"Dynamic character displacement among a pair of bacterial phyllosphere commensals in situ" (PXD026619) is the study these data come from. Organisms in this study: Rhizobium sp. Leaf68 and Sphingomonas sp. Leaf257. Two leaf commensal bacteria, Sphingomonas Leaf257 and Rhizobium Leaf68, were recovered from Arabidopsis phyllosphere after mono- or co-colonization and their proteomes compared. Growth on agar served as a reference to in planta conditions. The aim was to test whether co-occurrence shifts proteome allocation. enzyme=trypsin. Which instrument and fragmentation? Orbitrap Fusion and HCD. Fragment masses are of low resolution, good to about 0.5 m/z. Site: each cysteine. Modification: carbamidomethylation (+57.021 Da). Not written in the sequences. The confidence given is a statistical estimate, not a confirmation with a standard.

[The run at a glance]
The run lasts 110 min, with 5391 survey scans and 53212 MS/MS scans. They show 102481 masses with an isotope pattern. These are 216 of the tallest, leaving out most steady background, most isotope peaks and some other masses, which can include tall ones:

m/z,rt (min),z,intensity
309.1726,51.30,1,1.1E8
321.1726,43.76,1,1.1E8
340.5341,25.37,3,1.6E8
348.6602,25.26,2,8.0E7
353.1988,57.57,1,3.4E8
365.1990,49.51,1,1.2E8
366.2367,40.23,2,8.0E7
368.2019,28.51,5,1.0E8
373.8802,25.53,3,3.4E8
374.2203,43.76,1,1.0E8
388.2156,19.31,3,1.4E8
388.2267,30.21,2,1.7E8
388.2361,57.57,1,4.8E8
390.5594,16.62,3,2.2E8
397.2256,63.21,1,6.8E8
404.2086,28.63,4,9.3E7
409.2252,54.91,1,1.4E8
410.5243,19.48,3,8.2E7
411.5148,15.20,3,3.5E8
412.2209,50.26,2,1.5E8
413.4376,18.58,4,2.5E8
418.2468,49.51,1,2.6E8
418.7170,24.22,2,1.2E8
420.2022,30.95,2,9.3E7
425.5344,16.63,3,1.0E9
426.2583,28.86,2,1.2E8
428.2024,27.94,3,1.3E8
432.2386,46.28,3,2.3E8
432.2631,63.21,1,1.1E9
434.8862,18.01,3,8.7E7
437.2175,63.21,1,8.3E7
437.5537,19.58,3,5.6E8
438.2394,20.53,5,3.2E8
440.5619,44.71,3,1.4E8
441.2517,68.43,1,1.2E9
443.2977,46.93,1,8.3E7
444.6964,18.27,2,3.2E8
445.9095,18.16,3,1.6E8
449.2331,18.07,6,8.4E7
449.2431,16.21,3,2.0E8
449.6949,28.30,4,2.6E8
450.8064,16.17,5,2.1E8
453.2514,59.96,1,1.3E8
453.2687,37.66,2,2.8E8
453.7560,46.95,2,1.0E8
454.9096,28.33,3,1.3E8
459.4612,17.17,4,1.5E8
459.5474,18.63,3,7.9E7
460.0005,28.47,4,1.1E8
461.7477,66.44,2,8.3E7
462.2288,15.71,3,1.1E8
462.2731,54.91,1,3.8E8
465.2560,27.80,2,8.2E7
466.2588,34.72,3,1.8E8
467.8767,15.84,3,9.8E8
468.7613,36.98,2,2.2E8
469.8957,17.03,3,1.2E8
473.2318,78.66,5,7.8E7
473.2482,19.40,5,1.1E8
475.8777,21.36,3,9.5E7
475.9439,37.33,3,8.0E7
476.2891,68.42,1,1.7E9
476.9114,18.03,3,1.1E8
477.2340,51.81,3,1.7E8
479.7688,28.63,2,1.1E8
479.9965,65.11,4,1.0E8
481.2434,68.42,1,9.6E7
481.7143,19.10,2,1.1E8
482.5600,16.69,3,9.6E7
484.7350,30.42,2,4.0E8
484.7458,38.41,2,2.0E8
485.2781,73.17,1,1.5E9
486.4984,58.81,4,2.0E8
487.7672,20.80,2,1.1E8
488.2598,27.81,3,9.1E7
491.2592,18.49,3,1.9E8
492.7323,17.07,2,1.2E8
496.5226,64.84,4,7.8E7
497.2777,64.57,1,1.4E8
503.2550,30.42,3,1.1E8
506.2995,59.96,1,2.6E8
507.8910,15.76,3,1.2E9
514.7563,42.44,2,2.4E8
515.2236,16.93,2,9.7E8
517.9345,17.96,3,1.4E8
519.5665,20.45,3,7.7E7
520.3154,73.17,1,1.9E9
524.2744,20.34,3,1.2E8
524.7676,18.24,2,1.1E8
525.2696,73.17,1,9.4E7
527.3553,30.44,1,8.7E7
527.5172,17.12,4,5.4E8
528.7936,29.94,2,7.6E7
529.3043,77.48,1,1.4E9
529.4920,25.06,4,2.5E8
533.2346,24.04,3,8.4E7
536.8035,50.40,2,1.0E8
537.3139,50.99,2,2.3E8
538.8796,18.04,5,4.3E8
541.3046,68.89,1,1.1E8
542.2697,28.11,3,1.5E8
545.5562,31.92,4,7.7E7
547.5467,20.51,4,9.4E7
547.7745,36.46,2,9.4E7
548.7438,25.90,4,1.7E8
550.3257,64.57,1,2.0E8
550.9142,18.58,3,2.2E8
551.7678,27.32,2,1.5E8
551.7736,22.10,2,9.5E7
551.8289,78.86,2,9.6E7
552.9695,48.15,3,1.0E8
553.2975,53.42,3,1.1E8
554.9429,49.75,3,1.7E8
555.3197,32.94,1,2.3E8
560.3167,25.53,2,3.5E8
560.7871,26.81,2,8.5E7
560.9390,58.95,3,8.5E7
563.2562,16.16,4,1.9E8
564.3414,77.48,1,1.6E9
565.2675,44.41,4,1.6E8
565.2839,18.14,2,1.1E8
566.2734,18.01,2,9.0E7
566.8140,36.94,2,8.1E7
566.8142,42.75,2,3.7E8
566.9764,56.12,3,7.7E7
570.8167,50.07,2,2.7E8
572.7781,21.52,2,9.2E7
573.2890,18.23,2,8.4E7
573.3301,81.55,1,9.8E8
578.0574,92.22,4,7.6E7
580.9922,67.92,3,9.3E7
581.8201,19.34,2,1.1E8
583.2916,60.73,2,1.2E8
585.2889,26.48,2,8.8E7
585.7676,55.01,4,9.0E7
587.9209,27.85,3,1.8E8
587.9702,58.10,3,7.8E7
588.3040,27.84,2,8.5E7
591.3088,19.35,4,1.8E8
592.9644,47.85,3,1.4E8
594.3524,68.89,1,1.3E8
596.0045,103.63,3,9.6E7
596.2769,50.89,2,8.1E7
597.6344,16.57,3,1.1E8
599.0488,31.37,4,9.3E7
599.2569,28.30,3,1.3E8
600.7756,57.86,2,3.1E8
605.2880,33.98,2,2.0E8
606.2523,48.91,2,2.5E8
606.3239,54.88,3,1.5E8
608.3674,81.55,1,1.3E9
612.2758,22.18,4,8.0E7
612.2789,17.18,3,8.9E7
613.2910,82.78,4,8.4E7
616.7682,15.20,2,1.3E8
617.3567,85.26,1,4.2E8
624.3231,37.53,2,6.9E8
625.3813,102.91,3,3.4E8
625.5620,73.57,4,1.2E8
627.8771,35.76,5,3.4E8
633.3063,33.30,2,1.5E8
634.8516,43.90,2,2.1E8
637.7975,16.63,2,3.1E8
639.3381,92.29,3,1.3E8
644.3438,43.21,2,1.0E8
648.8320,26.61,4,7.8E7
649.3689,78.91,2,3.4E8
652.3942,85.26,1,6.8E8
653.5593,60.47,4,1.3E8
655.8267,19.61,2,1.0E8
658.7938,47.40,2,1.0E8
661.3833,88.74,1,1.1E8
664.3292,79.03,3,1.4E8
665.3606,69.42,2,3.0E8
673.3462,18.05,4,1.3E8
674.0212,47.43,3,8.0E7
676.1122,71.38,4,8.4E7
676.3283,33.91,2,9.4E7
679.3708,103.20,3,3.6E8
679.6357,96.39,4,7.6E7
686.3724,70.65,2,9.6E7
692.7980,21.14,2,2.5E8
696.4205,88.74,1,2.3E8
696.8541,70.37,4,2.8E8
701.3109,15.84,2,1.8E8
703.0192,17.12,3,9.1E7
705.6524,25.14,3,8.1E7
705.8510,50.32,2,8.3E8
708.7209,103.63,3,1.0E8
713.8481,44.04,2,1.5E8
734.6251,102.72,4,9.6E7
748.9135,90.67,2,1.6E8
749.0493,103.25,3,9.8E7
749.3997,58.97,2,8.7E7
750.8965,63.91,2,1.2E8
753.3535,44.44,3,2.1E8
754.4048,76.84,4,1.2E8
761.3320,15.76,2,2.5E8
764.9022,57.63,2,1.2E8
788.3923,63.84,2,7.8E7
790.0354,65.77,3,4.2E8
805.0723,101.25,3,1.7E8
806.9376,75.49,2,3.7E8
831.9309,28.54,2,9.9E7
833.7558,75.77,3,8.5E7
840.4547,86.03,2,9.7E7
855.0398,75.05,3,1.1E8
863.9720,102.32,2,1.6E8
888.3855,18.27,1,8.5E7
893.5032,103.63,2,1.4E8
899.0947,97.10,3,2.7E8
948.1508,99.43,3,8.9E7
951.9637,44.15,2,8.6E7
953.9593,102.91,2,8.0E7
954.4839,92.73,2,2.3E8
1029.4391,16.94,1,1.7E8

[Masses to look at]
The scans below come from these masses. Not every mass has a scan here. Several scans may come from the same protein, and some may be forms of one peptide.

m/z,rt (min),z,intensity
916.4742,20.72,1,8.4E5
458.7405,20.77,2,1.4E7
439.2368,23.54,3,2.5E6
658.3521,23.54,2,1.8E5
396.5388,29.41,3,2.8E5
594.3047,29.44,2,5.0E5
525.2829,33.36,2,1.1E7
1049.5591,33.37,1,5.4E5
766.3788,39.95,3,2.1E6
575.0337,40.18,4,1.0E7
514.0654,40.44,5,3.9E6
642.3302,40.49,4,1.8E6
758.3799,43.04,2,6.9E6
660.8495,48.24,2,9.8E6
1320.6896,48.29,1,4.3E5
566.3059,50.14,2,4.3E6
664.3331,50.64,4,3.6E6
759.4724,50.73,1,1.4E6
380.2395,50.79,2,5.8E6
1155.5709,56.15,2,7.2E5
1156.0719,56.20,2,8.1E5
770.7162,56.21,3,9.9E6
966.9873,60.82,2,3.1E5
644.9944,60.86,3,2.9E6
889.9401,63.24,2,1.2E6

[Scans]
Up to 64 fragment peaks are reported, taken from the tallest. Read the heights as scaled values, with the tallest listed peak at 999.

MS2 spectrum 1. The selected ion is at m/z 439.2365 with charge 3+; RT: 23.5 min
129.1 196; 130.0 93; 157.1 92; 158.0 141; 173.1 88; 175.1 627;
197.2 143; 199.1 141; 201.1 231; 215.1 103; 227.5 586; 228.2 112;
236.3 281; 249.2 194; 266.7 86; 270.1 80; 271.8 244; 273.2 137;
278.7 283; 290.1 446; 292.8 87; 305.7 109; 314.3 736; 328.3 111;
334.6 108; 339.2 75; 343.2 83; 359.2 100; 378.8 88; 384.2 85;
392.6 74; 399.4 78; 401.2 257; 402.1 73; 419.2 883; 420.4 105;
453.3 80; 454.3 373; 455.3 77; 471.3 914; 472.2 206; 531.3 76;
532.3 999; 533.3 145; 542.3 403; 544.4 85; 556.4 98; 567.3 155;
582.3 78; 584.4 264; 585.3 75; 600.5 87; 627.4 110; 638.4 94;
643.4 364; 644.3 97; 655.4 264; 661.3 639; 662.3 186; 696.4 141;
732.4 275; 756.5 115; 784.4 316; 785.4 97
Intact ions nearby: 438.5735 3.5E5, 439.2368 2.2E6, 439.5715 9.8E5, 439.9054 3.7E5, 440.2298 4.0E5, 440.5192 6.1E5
Fragment ions:
| m/z | ion |
|---|---|
| 157.1 | y1-18 |
| 175.1 | y1 |
| 236.3 | b4(2+) |
| 266.7 | y4(2+) |
| 273.2 | y2-17 |
| 290.1 | y2 |
| 292.8 | b5(2+) |
| 328.3 | b6(2+) or a3 |
| 339.2 | b3-17 |
| 392.6 | b7(2+) |
| 401.2 | y3-18 |
| 419.2 | y3 |
| 420.4 | y3 M+1 |
| 471.3 | b4 |
| 472.2 | b4 M+1 |
| 532.3 | y4 |
| 533.3 | y4 M+1 |
| 584.4 | b5 |
| 655.4 | b6 |
| 661.3 | y5 |
| 662.3 | y5 M+1 |
| 732.4 | y6 |
| 784.4 | b7 |
| 785.4 | b7 M+1 |
Call: KRADIAEIEDR
How sure: 95%
Alternative assignments: n/a
From: Ribonuclease E (rne, A0ABU5LQ99, Sphingomonas sanguinis)

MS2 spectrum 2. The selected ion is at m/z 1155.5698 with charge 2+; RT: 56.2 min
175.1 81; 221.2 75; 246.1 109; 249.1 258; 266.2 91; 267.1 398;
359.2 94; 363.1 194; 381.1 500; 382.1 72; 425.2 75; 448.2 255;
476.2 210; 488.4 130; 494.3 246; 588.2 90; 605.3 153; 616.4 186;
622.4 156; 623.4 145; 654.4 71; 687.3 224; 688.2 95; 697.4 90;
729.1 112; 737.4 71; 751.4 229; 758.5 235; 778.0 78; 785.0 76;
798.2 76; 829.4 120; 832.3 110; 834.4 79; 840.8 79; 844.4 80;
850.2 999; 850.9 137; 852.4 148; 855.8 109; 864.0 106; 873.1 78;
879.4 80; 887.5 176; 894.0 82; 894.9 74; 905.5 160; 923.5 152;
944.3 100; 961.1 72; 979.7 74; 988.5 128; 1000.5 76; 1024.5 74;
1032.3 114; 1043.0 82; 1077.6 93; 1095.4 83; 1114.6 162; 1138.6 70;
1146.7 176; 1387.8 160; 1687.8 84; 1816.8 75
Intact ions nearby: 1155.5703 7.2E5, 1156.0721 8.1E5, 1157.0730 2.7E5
Fragment ions:
| m/z | ion |
|---|---|
| 175.1 | y1 |
| 246.1 | y2 |
| 249.1 | b2-18 |
| 267.1 | b2 |
| 359.2 | y3 |
| 363.1 | b3-18 |
| 381.1 | b3 |
| 382.1 | b3 M+1 |
| 476.2 | b4-18 |
| 488.4 | y4 |
| 494.3 | b4 |
| 605.3 | b5-18 |
| 616.4 | y5 |
| 687.3 | y6 |
| 688.2 | y6 M+1 |
| 751.4 | b6 |
| 758.5 | y7 |
| 834.4 | b7-18 |
| 844.4 | y16(2+) |
| 852.4 | b7 |
| 887.5 | y8 |
| 905.5 | b8-18 |
| 923.5 | b8 |
| 1000.5 | y9 |
| 1024.5 | b9 |
| 1077.6 | b10-18 |
| 1114.6 | y10 |
| 1146.7 | p-18(2+) |
| 1387.8 | y13 |
| 1687.8 | y16 |
Call: EHNIEQTATATNLEAAQEIAR
How sure: 99%
Alternative assignments: n/a
From: Ribonuclease E (rne, A0ABU5LQ99, Sphingomonas sanguinis)

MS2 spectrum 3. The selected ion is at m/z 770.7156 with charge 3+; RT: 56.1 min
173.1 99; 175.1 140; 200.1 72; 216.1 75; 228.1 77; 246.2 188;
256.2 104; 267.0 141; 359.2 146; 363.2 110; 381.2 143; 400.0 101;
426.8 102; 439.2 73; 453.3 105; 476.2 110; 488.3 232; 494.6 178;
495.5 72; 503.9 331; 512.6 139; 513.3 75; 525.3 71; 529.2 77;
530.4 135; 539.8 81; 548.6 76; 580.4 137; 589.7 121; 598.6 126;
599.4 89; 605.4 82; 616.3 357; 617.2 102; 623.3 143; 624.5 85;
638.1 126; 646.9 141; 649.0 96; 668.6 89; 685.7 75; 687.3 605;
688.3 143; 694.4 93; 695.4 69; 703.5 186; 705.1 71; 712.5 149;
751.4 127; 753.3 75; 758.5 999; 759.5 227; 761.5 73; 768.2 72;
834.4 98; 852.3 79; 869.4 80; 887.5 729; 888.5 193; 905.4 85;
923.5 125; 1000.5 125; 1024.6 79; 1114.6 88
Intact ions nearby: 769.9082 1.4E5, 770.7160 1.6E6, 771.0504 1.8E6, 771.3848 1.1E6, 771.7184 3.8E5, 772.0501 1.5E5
Same neutral mass as scan 2, in a different charge state and at about the same time. The peaks in common include that scan's y3, y4, y5, y6, y7, y8, y9 and y10.
Fragment ions:
| m/z | ion |
|---|---|
| 175.1 | y1 |
| 228.1 | y2-18 |
| 246.2 | y2 |
| 267.0 | b2 |
| 359.2 | y3 |
| 363.2 | b3-18 |
| 381.2 | b3 |
| 426.8 | b7(2+) |
| 476.2 | b4-18 |
| 488.3 | y4 |
| 503.9 | b9-18(2+) |
| 616.3 | y5 |
| 617.2 | y5 M+1 |
| 623.3 | b5 |
| 646.9 | b12-18(2+) |
| 687.3 | y6 |
| 688.3 | y6 M+1 |
| 694.4 | y13(2+) |
| 703.5 | b13-18(2+) |
| 712.5 | b13(2+) |
| 751.4 | b6 |
| 758.5 | y7 |
| 759.5 | y7 M+1 |
| 834.4 | b7-18 |
| 852.3 | b7 |
| 869.4 | y8-18 |
| 887.5 | y8 |
| 888.5 | y8 M+1 |
| 905.4 | b8-18 |
| 923.5 | b8 |
| 1000.5 | y9 |
| 1114.6 | y10 |
Call: EHNIEQTATATNLEAAQEIAR
How sure: 99%
Alternative assignments: n/a
From: Ribonuclease E (rne, A0ABU5LQ99, Sphingomonas sanguinis)

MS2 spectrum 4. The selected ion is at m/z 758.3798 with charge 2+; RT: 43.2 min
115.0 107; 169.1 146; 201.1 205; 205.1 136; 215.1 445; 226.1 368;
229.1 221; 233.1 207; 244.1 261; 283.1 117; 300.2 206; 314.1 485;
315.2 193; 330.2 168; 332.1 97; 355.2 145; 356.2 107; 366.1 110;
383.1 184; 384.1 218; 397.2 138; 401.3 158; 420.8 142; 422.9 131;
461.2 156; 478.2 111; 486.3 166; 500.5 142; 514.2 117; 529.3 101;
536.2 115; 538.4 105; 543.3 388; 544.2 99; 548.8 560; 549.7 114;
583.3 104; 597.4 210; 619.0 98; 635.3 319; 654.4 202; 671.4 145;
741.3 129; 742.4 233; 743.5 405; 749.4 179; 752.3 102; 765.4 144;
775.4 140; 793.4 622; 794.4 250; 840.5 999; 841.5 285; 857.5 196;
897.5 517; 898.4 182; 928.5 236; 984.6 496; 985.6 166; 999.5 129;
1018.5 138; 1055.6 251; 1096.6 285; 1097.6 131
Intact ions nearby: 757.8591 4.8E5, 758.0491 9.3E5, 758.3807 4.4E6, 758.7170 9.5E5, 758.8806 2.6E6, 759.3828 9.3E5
Fragment ions:
| m/z | ion |
|---|---|
| 205.1 | a2 |
| 215.1 | b2-18 |
| 226.1 | y2-18 |
| 233.1 | b2 |
| 244.1 | y2 |
| 314.1 | b3-18 |
| 315.2 | y3 |
| 332.1 | b3 |
| 420.8 | y8(2+) |
| 461.2 | b4 |
| 478.2 | y4 |
| 514.2 | b5-18 |
| 743.5 | y7 |
| 749.4 | p-18(2+) |
| 840.5 | y8 |
| 841.5 | y8 M+1 |
| 897.5 | y9 |
| 898.4 | y9 M+1 |
| 984.6 | y10 |
| 985.6 | y10 M+1 |
| 1055.6 | y11 |
Call: MTVEASGPPPAYAPK
How sure: 99%
Alternative assignments: n/a
From: Ribonuclease E (rne, A0ABU5LQ99, Sphingomonas sanguinis)

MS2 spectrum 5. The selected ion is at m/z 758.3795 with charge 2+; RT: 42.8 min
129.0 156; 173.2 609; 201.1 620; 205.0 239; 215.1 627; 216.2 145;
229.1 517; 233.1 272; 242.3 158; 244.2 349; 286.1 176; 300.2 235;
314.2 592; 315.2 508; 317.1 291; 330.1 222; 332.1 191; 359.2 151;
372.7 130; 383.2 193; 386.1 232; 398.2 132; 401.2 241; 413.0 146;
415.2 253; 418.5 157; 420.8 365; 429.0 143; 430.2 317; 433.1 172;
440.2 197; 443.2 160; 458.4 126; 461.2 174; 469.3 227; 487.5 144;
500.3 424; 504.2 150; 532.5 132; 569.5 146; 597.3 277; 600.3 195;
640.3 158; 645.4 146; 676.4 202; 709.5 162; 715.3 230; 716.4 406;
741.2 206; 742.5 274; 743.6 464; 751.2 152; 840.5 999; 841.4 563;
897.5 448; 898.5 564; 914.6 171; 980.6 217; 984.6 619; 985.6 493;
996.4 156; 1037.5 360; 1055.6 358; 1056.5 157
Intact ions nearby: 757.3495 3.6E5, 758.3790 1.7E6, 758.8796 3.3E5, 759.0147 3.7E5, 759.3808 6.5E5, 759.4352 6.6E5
Same precursor as scan 4 and at about the same time. Recurring here: scan 4's b4, y2, y7, y8, y8(2+), y9, y10 and y11.
Fragment ions:
| m/z | ion |
|---|---|
| 205.0 | a2 |
| 215.1 | b2-18 |
| 233.1 | b2 |
| 244.2 | y2 |
| 314.2 | b3-18 |
| 332.1 | b3 |
| 420.8 | y8(2+) |
| 443.2 | b4-18 |
| 461.2 | b4 |
| 676.4 | b7 |
| 743.6 | y7 |
| 840.5 | y8 |
| 841.4 | y8 M+1 |
| 897.5 | y9 |
| 984.6 | y10 |
| 985.6 | y10 M+1 |
| 1055.6 | y11 |
| 1056.5 | y11 M+1 |
Call: MTVEASGPPPAYAPK
How sure: 99%
Alternative assignments: n/a
From: Ribonuclease E (rne, A0ABU5LQ99, Sphingomonas sanguinis)

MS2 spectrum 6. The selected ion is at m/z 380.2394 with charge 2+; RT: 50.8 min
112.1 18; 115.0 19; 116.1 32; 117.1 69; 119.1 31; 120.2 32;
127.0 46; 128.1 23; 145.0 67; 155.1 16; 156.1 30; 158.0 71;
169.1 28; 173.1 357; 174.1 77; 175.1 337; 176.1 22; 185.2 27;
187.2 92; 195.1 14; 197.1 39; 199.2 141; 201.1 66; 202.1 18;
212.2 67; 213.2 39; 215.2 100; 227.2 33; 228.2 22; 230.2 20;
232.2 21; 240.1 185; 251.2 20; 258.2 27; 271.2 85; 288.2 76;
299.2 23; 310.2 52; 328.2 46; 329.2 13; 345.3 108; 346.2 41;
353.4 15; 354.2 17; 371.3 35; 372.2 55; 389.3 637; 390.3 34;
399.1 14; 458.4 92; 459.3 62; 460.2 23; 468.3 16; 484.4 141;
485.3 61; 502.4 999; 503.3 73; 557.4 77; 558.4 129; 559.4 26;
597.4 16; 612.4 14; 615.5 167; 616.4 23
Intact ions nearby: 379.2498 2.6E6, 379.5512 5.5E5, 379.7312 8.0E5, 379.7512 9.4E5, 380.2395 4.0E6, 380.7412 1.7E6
Fragment ions:
| m/z | ion |
|---|---|
| 117.1 | a2 |
| 127.0 | b2-18 |
| 145.0 | b2 |
| 175.1 | y1 |
| 240.1 | b3-18 |
| 258.2 | b3 |
| 271.2 | y2-17 |
| 288.2 | y2 |
| 372.2 | y3-17 |
| 389.3 | y3 |
| 390.3 | y3 M+1 |
| 484.4 | y4-18 |
| 502.4 | y4 |
| 503.3 | y4 M+1 |
| 615.5 | y5 |
| 616.4 | y5 M+1 |
Call: GSILTLR
How sure: 90%
Alternative assignments: n/a
From: Ribonuclease E (rne, A0ABU5LQ99, Sphingomonas sanguinis)

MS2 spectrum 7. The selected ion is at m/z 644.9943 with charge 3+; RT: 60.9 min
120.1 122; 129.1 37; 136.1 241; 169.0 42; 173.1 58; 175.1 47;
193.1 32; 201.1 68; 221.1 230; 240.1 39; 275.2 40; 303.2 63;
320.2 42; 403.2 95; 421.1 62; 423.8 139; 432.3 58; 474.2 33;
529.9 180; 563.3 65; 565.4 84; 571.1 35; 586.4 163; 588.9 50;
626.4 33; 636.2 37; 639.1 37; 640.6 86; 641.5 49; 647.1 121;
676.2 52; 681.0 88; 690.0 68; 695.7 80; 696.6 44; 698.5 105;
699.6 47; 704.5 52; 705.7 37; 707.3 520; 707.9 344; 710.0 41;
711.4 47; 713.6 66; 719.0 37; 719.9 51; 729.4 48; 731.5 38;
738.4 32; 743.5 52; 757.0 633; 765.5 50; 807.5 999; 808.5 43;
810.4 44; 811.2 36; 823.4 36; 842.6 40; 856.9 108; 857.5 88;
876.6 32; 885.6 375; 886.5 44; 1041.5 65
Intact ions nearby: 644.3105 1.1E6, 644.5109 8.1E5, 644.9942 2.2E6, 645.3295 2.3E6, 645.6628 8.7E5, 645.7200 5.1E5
Fragment ions:
| m/z | ion |
|---|---|
| 136.1 | immonium Y |
| 175.1 | y1 |
| 193.1 | a2 |
| 221.1 | b2 |
| 303.2 | y3 |
| 320.2 | b3 |
| 403.2 | b4-18 |
| 421.1 | b4 |
| 423.8 | y7(2+) |
| 432.3 | y4 |
| 529.9 | y9(2+) |
| 586.4 | y10(2+) |
| 698.5 | y12-18(2+) |
| 707.3 | y12(2+) |
| 757.0 | y13(2+) |
| 807.5 | y14(2+) |
| 856.9 | y15(2+) |
| 885.6 | y16(2+) |
Call: YGVTVEIIPDREEEGAR
How sure: 99%
Alternative assignments: n/a
From: Ribonuclease E (rne, A0ABU5LQ99, Sphingomonas sanguinis)

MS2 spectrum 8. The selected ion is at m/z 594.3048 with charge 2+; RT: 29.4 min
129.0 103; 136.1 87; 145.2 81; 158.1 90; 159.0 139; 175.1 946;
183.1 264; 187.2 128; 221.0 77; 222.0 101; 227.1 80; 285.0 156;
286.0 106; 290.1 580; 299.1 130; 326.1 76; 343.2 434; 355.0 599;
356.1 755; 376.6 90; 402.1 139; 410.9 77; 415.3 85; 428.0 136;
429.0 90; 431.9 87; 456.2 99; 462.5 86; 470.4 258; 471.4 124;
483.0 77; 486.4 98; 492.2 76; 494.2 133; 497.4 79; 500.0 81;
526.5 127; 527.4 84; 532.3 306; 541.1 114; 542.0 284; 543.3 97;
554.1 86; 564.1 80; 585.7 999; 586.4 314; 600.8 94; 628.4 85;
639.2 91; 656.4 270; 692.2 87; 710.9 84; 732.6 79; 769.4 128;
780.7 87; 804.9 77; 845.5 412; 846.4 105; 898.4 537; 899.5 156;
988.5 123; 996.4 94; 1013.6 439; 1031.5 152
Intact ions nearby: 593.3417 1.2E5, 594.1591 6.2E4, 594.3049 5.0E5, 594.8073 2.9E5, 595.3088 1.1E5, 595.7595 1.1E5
Relative to scan 1, the neutral mass is about 128.09 Da lighter. Shared peaks include scan 1's y1, y2 and y4. Shifted by that mass: scan 1's b4 to 343.2 (b3 here), b5 to 456.2 (b4 here), b7 to 656.4 (b6 here).
Fragment ions:
| m/z | ion |
|---|---|
| 129.0 | a1 |
| 158.1 | y1-17 |
| 175.1 | y1 |
| 290.1 | y2 |
| 326.1 | b3-17 |
| 343.2 | b3 |
| 456.2 | b4 |
| 532.3 | y4 |
| 585.7 | p-18(2+) |
| 628.4 | a6 |
| 639.2 | b6-17 |
| 656.4 | b6 |
| 769.4 | b7 |
| 845.5 | y7 |
| 846.4 | y7 M+1 |
| 898.4 | b8 |
| 899.5 | b8 M+1 |
| 996.4 | b9-17 |
| 1013.6 | b9 |
| 1031.5 | y9 |
Call: RADIAEIEDR
How sure: 99%
Alternative assignments: n/a
From: Ribonuclease E (rne, A0ABU5LQ99, Sphingomonas sanguinis)

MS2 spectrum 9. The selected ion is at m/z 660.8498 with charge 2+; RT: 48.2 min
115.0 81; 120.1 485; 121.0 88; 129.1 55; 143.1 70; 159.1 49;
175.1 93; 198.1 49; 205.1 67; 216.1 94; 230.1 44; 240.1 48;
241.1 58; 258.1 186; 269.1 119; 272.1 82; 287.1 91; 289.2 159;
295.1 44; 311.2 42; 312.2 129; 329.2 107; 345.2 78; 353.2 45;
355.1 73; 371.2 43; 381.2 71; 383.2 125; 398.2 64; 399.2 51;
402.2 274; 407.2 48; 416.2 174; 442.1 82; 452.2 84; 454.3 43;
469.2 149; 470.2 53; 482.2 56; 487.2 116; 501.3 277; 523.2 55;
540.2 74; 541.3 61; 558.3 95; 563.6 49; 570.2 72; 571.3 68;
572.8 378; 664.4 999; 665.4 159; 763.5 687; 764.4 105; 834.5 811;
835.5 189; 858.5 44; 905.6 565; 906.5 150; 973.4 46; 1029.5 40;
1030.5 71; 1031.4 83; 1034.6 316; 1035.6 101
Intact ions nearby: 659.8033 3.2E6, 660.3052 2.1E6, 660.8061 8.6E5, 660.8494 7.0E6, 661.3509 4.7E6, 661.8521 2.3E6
Fragment ions:
| m/z | ion |
|---|---|
| 159.1 | b2 |
| 175.1 | y1 |
| 269.1 | b3-18 |
| 272.1 | y2-17 |
| 287.1 | b3 |
| 289.2 | y2 |
| 398.2 | b4-18 |
| 402.2 | y3 |
| 416.2 | b4 |
| 469.2 | b5-18 |
| 487.2 | b5 |
| 501.3 | y4 |
| 540.2 | b6-18 |
| 558.3 | b6 |
| 572.8 | y10-18(2+) |
| 664.4 | y5 |
| 665.4 | y5 M+1 |
| 763.5 | y6 |
| 764.4 | y6 M+1 |
| 834.5 | y7 |
| 835.5 | y7 M+1 |
| 905.6 | y8 |
| 906.5 | y8 M+1 |
| 1034.6 | y9 |
| 1035.6 | y9 M+1 |
Call: ASQEAAVYVLNR
How sure: 99%
Alternative assignments: n/a
From: Ribonuclease E (rne, A0ABU5LQ99, Sphingomonas sanguinis)

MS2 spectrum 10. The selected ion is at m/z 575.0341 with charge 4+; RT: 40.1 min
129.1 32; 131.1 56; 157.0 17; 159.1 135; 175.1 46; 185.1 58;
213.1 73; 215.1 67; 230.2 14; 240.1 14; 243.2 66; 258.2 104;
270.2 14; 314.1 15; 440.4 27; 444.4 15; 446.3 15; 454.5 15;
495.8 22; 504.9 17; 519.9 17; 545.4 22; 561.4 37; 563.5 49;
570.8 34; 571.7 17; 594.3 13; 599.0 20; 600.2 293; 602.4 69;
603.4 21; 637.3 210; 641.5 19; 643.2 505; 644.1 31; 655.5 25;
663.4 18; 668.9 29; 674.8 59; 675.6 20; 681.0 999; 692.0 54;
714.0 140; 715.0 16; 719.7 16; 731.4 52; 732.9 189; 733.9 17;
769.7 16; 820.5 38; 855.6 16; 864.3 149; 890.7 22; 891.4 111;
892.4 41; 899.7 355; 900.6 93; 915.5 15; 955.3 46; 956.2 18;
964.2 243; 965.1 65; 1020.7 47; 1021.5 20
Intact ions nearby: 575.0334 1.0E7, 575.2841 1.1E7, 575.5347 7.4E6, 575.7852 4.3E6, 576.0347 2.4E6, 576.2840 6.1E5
Fragment ions:
| m/z | ion |
|---|---|
| 131.1 | a2 |
| 159.1 | b2 |
| 175.1 | y1 |
| 258.2 | b3 |
| 545.4 | y5 |
| 563.5 | y10(2+) |
| 600.2 | y16(3+) |
| 602.4 | y6 |
| 603.4 | y6 M+1 |
| 643.2 | y11(2+) or y17(3+) |
| 681.0 | y18(3+) |
| 692.0 | y12(2+) |
| 714.0 | y19(3+) |
| 731.4 | y7 |
| 732.9 | y20(3+) |
| 820.5 | y14(2+) |
| 864.3 | y15(2+) |
| 891.4 | y8 |
| 892.4 | y8 M+1 |
| 899.7 | y16(2+) |
| 964.2 | y17(2+) |
| 1020.7 | y18(2+) |
Call: TGVLEASTRPCPHCEGTGLVR
How sure: 99%
Alternative assignments: n/a
From: Ribonuclease E (rne, A0ABU5LQ99, Sphingomonas sanguinis)

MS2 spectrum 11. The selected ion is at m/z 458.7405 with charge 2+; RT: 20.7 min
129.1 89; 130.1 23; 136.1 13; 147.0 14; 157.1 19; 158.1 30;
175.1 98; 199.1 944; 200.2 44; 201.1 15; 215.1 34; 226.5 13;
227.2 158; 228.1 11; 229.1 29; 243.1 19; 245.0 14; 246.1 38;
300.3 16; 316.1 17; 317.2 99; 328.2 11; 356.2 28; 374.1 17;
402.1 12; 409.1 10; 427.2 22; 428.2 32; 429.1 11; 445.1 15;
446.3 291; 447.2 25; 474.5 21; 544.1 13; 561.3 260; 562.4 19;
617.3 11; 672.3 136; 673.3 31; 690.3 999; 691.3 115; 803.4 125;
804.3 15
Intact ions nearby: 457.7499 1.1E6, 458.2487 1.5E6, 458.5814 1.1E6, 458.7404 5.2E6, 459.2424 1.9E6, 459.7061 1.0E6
Fragment ions:
| m/z | ion |
|---|---|
| 158.1 | y1-17 |
| 175.1 | y1 |
| 199.1 | a2 |
| 227.2 | b2 |
| 229.1 | y2-17 |
| 246.1 | y2 |
| 317.2 | y3 |
| 356.2 | b3 |
| 428.2 | y4-18 |
| 429.1 | y4-18 M+1 |
| 446.3 | y4 |
| 447.2 | y4 M+1 |
| 561.3 | y5 |
| 562.4 | y5 M+1 |
| 672.3 | y6-18 |
| 690.3 | y6 |
| 691.3 | y6 M+1 |
| 803.4 | y7 |
| 804.3 | y7 M+1 |
Call: LIEDEAAR
How sure: 99%
Alternative assignments: n/a
From: Ribonuclease E (rne, A0ABU5LQ99, Sphingomonas sanguinis)

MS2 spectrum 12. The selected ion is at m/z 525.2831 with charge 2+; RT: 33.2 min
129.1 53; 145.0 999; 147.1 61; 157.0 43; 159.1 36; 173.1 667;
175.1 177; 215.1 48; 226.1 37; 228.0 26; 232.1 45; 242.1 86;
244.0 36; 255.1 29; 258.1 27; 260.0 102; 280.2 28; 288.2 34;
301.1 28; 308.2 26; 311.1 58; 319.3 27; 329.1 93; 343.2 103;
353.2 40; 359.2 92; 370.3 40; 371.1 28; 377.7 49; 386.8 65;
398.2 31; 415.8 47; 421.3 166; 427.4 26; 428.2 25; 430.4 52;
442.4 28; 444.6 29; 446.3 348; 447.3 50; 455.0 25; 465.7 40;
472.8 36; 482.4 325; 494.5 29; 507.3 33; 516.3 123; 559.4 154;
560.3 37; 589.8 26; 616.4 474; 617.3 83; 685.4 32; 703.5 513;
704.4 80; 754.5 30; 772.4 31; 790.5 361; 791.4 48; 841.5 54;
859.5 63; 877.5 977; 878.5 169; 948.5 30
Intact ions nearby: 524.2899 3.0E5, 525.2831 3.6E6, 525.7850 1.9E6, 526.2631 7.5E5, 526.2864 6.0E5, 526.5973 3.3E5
Fragment ions:
| m/z | ion |
|---|---|
| 145.0 | a2 |
| 173.1 | b2 |
| 175.1 | y1 |
| 232.1 | a3 |
| 242.1 | b3-18 |
| 260.0 | b3 |
| 280.2 | y5(2+) |
| 288.2 | y2 |
| 329.1 | b4-18 |
| 343.2 | y7-18(2+) |
| 359.2 | y3 |
| 446.3 | y4 |
| 447.3 | y4 M+1 |
| 516.3 | p-18(2+) |
| 559.4 | y5 |
| 560.3 | y5 M+1 |
| 616.4 | y6 |
| 617.3 | y6 M+1 |
| 685.4 | y7-18 |
| 703.5 | y7 |
| 704.4 | y7 M+1 |
| 772.4 | y8-18 |
| 790.5 | y8 |
| 791.4 | y8 M+1 |
| 859.5 | y9-18 |
| 877.5 | y9 |
| 878.5 | y9 M+1 |
| 948.5 | y10 |
Call: TASSSGLSALR
How sure: 99%
Alternative assignments: n/a
From: Ribonuclease E (rne, A0ABU5LQ99, Sphingomonas sanguinis)

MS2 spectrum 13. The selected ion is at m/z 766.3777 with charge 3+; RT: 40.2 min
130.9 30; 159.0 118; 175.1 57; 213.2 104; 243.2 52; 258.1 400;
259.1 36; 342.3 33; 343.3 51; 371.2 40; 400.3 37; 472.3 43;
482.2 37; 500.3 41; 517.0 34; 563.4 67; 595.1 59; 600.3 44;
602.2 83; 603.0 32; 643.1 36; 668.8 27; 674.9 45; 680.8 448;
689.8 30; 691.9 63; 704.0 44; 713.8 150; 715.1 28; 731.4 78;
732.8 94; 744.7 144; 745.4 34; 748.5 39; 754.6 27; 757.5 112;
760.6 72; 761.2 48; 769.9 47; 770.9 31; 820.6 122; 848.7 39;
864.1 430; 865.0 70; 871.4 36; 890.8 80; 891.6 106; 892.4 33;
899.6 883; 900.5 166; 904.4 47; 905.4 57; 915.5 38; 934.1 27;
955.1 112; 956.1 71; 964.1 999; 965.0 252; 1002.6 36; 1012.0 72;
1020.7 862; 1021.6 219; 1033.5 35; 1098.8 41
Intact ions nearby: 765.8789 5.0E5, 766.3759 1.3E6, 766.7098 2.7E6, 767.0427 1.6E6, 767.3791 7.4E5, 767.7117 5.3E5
The same neutral mass as scan 10, at another charge and at about the same time. The peaks in common include that scan's y14(2+), y15(2+), y16(2+), y17(2+), y18(2+), y18(3+), y19(3+) and y20(3+).
Fragment ions:
| m/z | ion |
|---|---|
| 159.0 | b2 |
| 175.1 | y1 |
| 258.1 | b3 |
| 371.2 | b4 |
| 482.2 | b5-18 |
| 500.3 | b5 |
| 563.4 | y10(2+) |
| 602.2 | y6 |
| 603.0 | y6 M+1 |
| 680.8 | y18(3+) |
| 691.9 | y12(2+) |
| 704.0 | b13(2+) |
| 713.8 | y19(3+) |
| 731.4 | y7 |
| 732.8 | y20(3+) |
| 769.9 | y13(2+) |
| 820.6 | y14(2+) |
| 864.1 | y15(2+) |
| 891.6 | y8 |
| 892.4 | y8 M+1 |
| 899.6 | y16(2+) |
| 915.5 | b9 |
| 955.1 | y17-18(2+) |
| 964.1 | y17(2+) |
| 1020.7 | y18(2+) |
Call: TGVLEASTRPCPHCEGTGLVR
How sure: 99%
Alternative assignments: n/a
From: Ribonuclease E (rne, A0ABU5LQ99, Sphingomonas sanguinis)

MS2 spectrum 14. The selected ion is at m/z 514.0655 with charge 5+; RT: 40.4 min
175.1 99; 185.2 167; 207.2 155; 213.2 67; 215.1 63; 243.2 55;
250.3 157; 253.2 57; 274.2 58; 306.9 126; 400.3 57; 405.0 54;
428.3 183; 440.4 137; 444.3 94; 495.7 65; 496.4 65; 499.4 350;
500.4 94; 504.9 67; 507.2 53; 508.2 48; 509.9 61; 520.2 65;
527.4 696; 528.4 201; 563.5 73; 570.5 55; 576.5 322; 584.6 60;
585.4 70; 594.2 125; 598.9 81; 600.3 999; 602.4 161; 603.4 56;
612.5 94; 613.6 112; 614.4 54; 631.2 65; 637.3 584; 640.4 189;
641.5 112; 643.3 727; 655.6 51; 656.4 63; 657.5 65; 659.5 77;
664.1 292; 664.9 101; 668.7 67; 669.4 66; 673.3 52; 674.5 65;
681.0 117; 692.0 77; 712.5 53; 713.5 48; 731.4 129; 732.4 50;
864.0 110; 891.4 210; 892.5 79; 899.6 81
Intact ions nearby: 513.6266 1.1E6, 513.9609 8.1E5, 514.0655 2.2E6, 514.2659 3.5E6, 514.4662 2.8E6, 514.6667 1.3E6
Against scan 13, this peptide measures about 269.18 Da heavier. The peaks in common include that scan's y1, y6, y7, y8, y12(2+), y15(2+), y16(2+) and y18(3+). Moved by the same mass: that scan's b2 to 428.3 (b4 here), b3 to 527.4 (b5 here), b4 to 640.4 (b6 here).
Fragment ions:
| m/z | ion |
|---|---|
| 175.1 | y1 |
| 253.2 | b2-17 |
| 274.2 | y2 |
| 400.3 | a4 |
| 428.3 | b4 |
| 444.3 | y4 |
| 499.4 | a5 |
| 527.4 | b5 |
| 576.5 | y15(3+) |
| 600.3 | y16(3+) |
| 602.4 | y6 |
| 603.4 | y6 M+1 |
| 612.5 | a6 |
| 640.4 | b6 |
| 643.3 | y11(2+) or y17(3+) |
| 681.0 | y18(3+) |
| 692.0 | y12(2+) |
| 731.4 | y7 |
| 732.4 | y7 M+1 |
| 864.0 | y15(2+) |
| 891.4 | y8 |
| 892.5 | y8 M+1 |
| 899.6 | y16(2+) |
Call: LRTGVLEASTRPCPHCEGTGLVR
How sure: 99%
Alternative assignments: n/a
From: Ribonuclease E (rne, A0ABU5LQ99, Sphingomonas sanguinis)

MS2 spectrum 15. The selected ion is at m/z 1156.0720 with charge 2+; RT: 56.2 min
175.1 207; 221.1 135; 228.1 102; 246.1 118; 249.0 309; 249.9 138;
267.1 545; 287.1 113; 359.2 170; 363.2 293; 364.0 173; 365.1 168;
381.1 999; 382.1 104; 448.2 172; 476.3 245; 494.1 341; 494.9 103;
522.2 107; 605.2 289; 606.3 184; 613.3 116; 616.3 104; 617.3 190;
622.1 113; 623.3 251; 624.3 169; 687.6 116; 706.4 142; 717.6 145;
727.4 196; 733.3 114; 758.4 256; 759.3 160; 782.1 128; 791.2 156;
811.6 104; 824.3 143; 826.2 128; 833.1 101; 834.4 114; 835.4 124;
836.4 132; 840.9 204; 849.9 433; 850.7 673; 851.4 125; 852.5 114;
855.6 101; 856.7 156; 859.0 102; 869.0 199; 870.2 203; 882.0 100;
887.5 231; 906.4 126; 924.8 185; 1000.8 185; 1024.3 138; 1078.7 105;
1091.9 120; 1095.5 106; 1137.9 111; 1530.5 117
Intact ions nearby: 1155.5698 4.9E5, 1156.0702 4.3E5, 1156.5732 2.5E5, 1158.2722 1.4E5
Fragment ions:
| m/z | ion |
|---|---|
| 175.1 | y1 |
| 228.1 | y2-18 |
| 246.1 | y2 |
| 249.0 | b2-18 |
| 267.1 | b2 |
| 359.2 | y3 |
| 363.2 | b3-18 |
| 381.1 | b3 |
| 382.1 | b3 M+1 |
| 476.3 | b4-18 |
| 494.1 | b4 |
| 605.2 | b5-18 |
| 616.3 | y5 |
| 623.3 | b5 |
| 733.3 | b6-18 |
| 758.4 | y7 |
| 759.3 | y7 M+1 |
| 834.4 | b7-18 |
| 835.4 | b7-17 or y16-18(2+) |
| 887.5 | y8 |
| 906.4 | b8-17 |
| 1095.5 | b10 |
Call: EHNIEQTATATNLEAAQEIAR selected as M+1
How sure: 99%
Alternative assignments: n/a
From: Ribonuclease E (rne, A0ABU5LQ99, Sphingomonas sanguinis)

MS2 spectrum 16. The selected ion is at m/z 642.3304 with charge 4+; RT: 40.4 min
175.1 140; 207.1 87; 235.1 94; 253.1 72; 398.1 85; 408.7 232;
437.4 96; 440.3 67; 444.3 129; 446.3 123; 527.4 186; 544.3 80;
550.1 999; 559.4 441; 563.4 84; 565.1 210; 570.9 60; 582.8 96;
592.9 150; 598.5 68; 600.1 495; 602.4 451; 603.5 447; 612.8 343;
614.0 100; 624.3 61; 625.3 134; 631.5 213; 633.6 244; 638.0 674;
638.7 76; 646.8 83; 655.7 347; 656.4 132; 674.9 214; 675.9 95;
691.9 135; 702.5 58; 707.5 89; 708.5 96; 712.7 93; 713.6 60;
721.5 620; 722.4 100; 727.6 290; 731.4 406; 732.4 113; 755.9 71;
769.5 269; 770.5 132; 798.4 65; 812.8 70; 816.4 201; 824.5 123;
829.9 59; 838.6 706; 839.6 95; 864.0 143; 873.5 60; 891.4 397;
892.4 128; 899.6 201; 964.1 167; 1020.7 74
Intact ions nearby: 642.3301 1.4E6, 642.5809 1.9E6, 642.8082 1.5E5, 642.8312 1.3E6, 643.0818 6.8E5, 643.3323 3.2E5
Same neutral mass as scan 14, in a different charge state and at about the same time. The peaks in common include that scan's y4, y6, y7, y8, y12(2+), y15(2+), y16(2+) and y16(3+).
Fragment ions:
| m/z | ion |
|---|---|
| 175.1 | y1 |
| 253.1 | b2-17 |
| 444.3 | y4 |
| 446.3 | y8(2+) |
| 527.4 | b5 |
| 559.4 | b15(3+) |
| 563.4 | y10(2+) |
| 592.9 | b11(2+) |
| 600.1 | y16(3+) |
| 602.4 | y6 |
| 612.8 | b16(3+) |
| 638.0 | p-18(4+) |
| 655.7 | b17(3+) |
| 691.9 | y12(2+) |
| 721.5 | b13(2+) |
| 731.4 | y7 |
| 732.4 | y7 M+1 |
| 769.5 | b7 |
| 770.5 | b7 M+1 |
| 798.4 | b22(3+) |
| 838.6 | b15(2+) |
| 864.0 | y15(2+) |
| 873.5 | y8-18 |
| 891.4 | y8 |
| 892.4 | y8 M+1 |
| 899.6 | y16(2+) |
| 964.1 | y17(2+) |
| 1020.7 | y18(2+) |
Call: LRTGVLEASTRPCPHCEGTGLVR
How sure: 99%
Alternative assignments: n/a
From: Ribonuclease E (rne, A0ABU5LQ99, Sphingomonas sanguinis)

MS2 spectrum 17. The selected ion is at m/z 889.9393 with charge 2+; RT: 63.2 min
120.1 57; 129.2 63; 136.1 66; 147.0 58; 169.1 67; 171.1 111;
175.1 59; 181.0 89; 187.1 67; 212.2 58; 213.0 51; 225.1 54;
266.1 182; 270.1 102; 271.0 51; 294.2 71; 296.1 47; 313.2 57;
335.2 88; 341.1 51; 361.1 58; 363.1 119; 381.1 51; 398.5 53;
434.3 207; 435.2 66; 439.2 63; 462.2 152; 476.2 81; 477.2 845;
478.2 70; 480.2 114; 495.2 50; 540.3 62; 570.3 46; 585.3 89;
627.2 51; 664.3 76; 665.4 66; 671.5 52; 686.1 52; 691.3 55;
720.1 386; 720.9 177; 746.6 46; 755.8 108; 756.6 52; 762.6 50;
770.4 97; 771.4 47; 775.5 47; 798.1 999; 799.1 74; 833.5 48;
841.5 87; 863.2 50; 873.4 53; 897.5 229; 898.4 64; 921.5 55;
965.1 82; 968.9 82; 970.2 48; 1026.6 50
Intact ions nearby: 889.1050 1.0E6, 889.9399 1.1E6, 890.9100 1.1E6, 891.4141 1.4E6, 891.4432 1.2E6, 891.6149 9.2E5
Fragment ions: none
Call: unassigned

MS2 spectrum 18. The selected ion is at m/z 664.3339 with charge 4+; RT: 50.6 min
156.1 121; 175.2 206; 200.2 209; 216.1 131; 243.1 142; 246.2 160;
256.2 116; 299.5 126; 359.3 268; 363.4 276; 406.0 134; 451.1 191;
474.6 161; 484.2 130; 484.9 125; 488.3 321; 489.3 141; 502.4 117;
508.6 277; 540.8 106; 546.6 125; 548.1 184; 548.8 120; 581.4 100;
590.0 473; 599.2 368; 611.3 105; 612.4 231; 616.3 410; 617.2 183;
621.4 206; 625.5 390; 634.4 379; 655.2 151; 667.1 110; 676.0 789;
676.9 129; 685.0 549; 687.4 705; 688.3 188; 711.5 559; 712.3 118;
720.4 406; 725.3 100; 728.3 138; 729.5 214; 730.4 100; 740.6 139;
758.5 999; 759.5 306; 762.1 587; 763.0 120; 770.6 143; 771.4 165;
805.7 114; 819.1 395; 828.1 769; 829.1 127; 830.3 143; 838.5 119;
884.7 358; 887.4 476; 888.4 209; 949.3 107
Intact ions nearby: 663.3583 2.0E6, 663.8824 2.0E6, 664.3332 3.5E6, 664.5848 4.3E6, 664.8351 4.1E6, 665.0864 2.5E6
Relative to scan 2, the neutral mass is about 344.18 Da heavier. Shared peaks include scan 2's y1, y2, y3, y4, y5, y6, y7 and y8. Moved by the same mass: that scan's b2 to 611.3 (b5 here), b3 to 725.3 (b6 here), b4 to 838.5 (b7 here).
Fragment ions:
| m/z | ion |
|---|---|
| 175.2 | y1 |
| 246.2 | y2 |
| 359.3 | y3 |
| 363.4 | b6(2+) |
| 488.3 | y4 |
| 489.3 | y4 M+1 |
| 590.0 | b16(3+) or b10-18(2+) |
| 611.3 | b5 |
| 616.3 | y5 |
| 617.2 | y5 M+1 |
| 634.4 | b11(2+) |
| 676.0 | b12-18(2+) |
| 685.0 | b12(2+) |
| 687.4 | y6 |
| 688.3 | y6 M+1 |
| 711.5 | b13-18(2+) |
| 720.4 | b13(2+) |
| 725.3 | b6 |
| 758.5 | y7 |
| 759.5 | y7 M+1 |
| 762.1 | b14-18(2+) |
| 819.1 | b15-18(2+) |
| 828.1 | b15(2+) |
| 838.5 | b7 |
| 884.7 | b16(2+) |
| 887.4 | y8 |
| 888.4 | y8 M+1 |
Call: STREHNIEQTATATNLEAAQEIAR
How sure: 99%
Alternative assignments: n/a
From: Ribonuclease E (rne, A0ABU5LQ99, Sphingomonas sanguinis)

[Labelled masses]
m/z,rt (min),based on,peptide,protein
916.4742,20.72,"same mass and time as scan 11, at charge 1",LIEDEAAR,rne
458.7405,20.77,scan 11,LIEDEAAR,rne
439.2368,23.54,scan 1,KRADIAEIEDR,rne
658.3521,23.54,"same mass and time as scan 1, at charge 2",KRADIAEIEDR,rne
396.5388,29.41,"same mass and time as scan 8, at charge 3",RADIAEIEDR,rne
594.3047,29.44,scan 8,RADIAEIEDR,rne
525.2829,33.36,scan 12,TASSSGLSALR,rne
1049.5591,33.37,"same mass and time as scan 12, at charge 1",TASSSGLSALR,rne
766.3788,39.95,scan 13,TGVLEASTRPCPHCEGTGLVR,rne
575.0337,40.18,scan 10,TGVLEASTRPCPHCEGTGLVR,rne
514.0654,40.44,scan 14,LRTGVLEASTRPCPHCEGTGLVR,rne
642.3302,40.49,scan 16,LRTGVLEASTRPCPHCEGTGLVR,rne
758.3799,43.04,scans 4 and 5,MTVEASGPPPAYAPK,rne
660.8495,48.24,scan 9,ASQEAAVYVLNR,rne
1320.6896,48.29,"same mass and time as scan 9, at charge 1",ASQEAAVYVLNR,rne
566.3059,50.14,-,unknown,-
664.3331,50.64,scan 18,STREHNIEQTATATNLEAAQEIAR,rne
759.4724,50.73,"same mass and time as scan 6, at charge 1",GSILTLR,rne
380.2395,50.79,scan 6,GSILTLR,rne
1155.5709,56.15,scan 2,EHNIEQTATATNLEAAQEIAR,rne
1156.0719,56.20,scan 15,EHNIEQTATATNLEAAQEIAR selected as M+1,rne
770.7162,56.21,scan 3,EHNIEQTATATNLEAAQEIAR,rne
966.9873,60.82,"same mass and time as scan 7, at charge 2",YGVTVEIIPDREEEGAR,rne
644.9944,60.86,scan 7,YGVTVEIIPDREEEGAR,rne
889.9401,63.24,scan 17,unknown,-

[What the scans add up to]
- Scans 1, 2, 3, 4, 5, 6, 7, 8, 9, 10, 11, 12, 13, 14, 15, 16 and 18: 12 peptides of Ribonuclease E (rne, A0ABU5LQ99, Sphingomonas sanguinis). These scans cover residues 384-407, 467-508 and 511-572 of its 888 residues.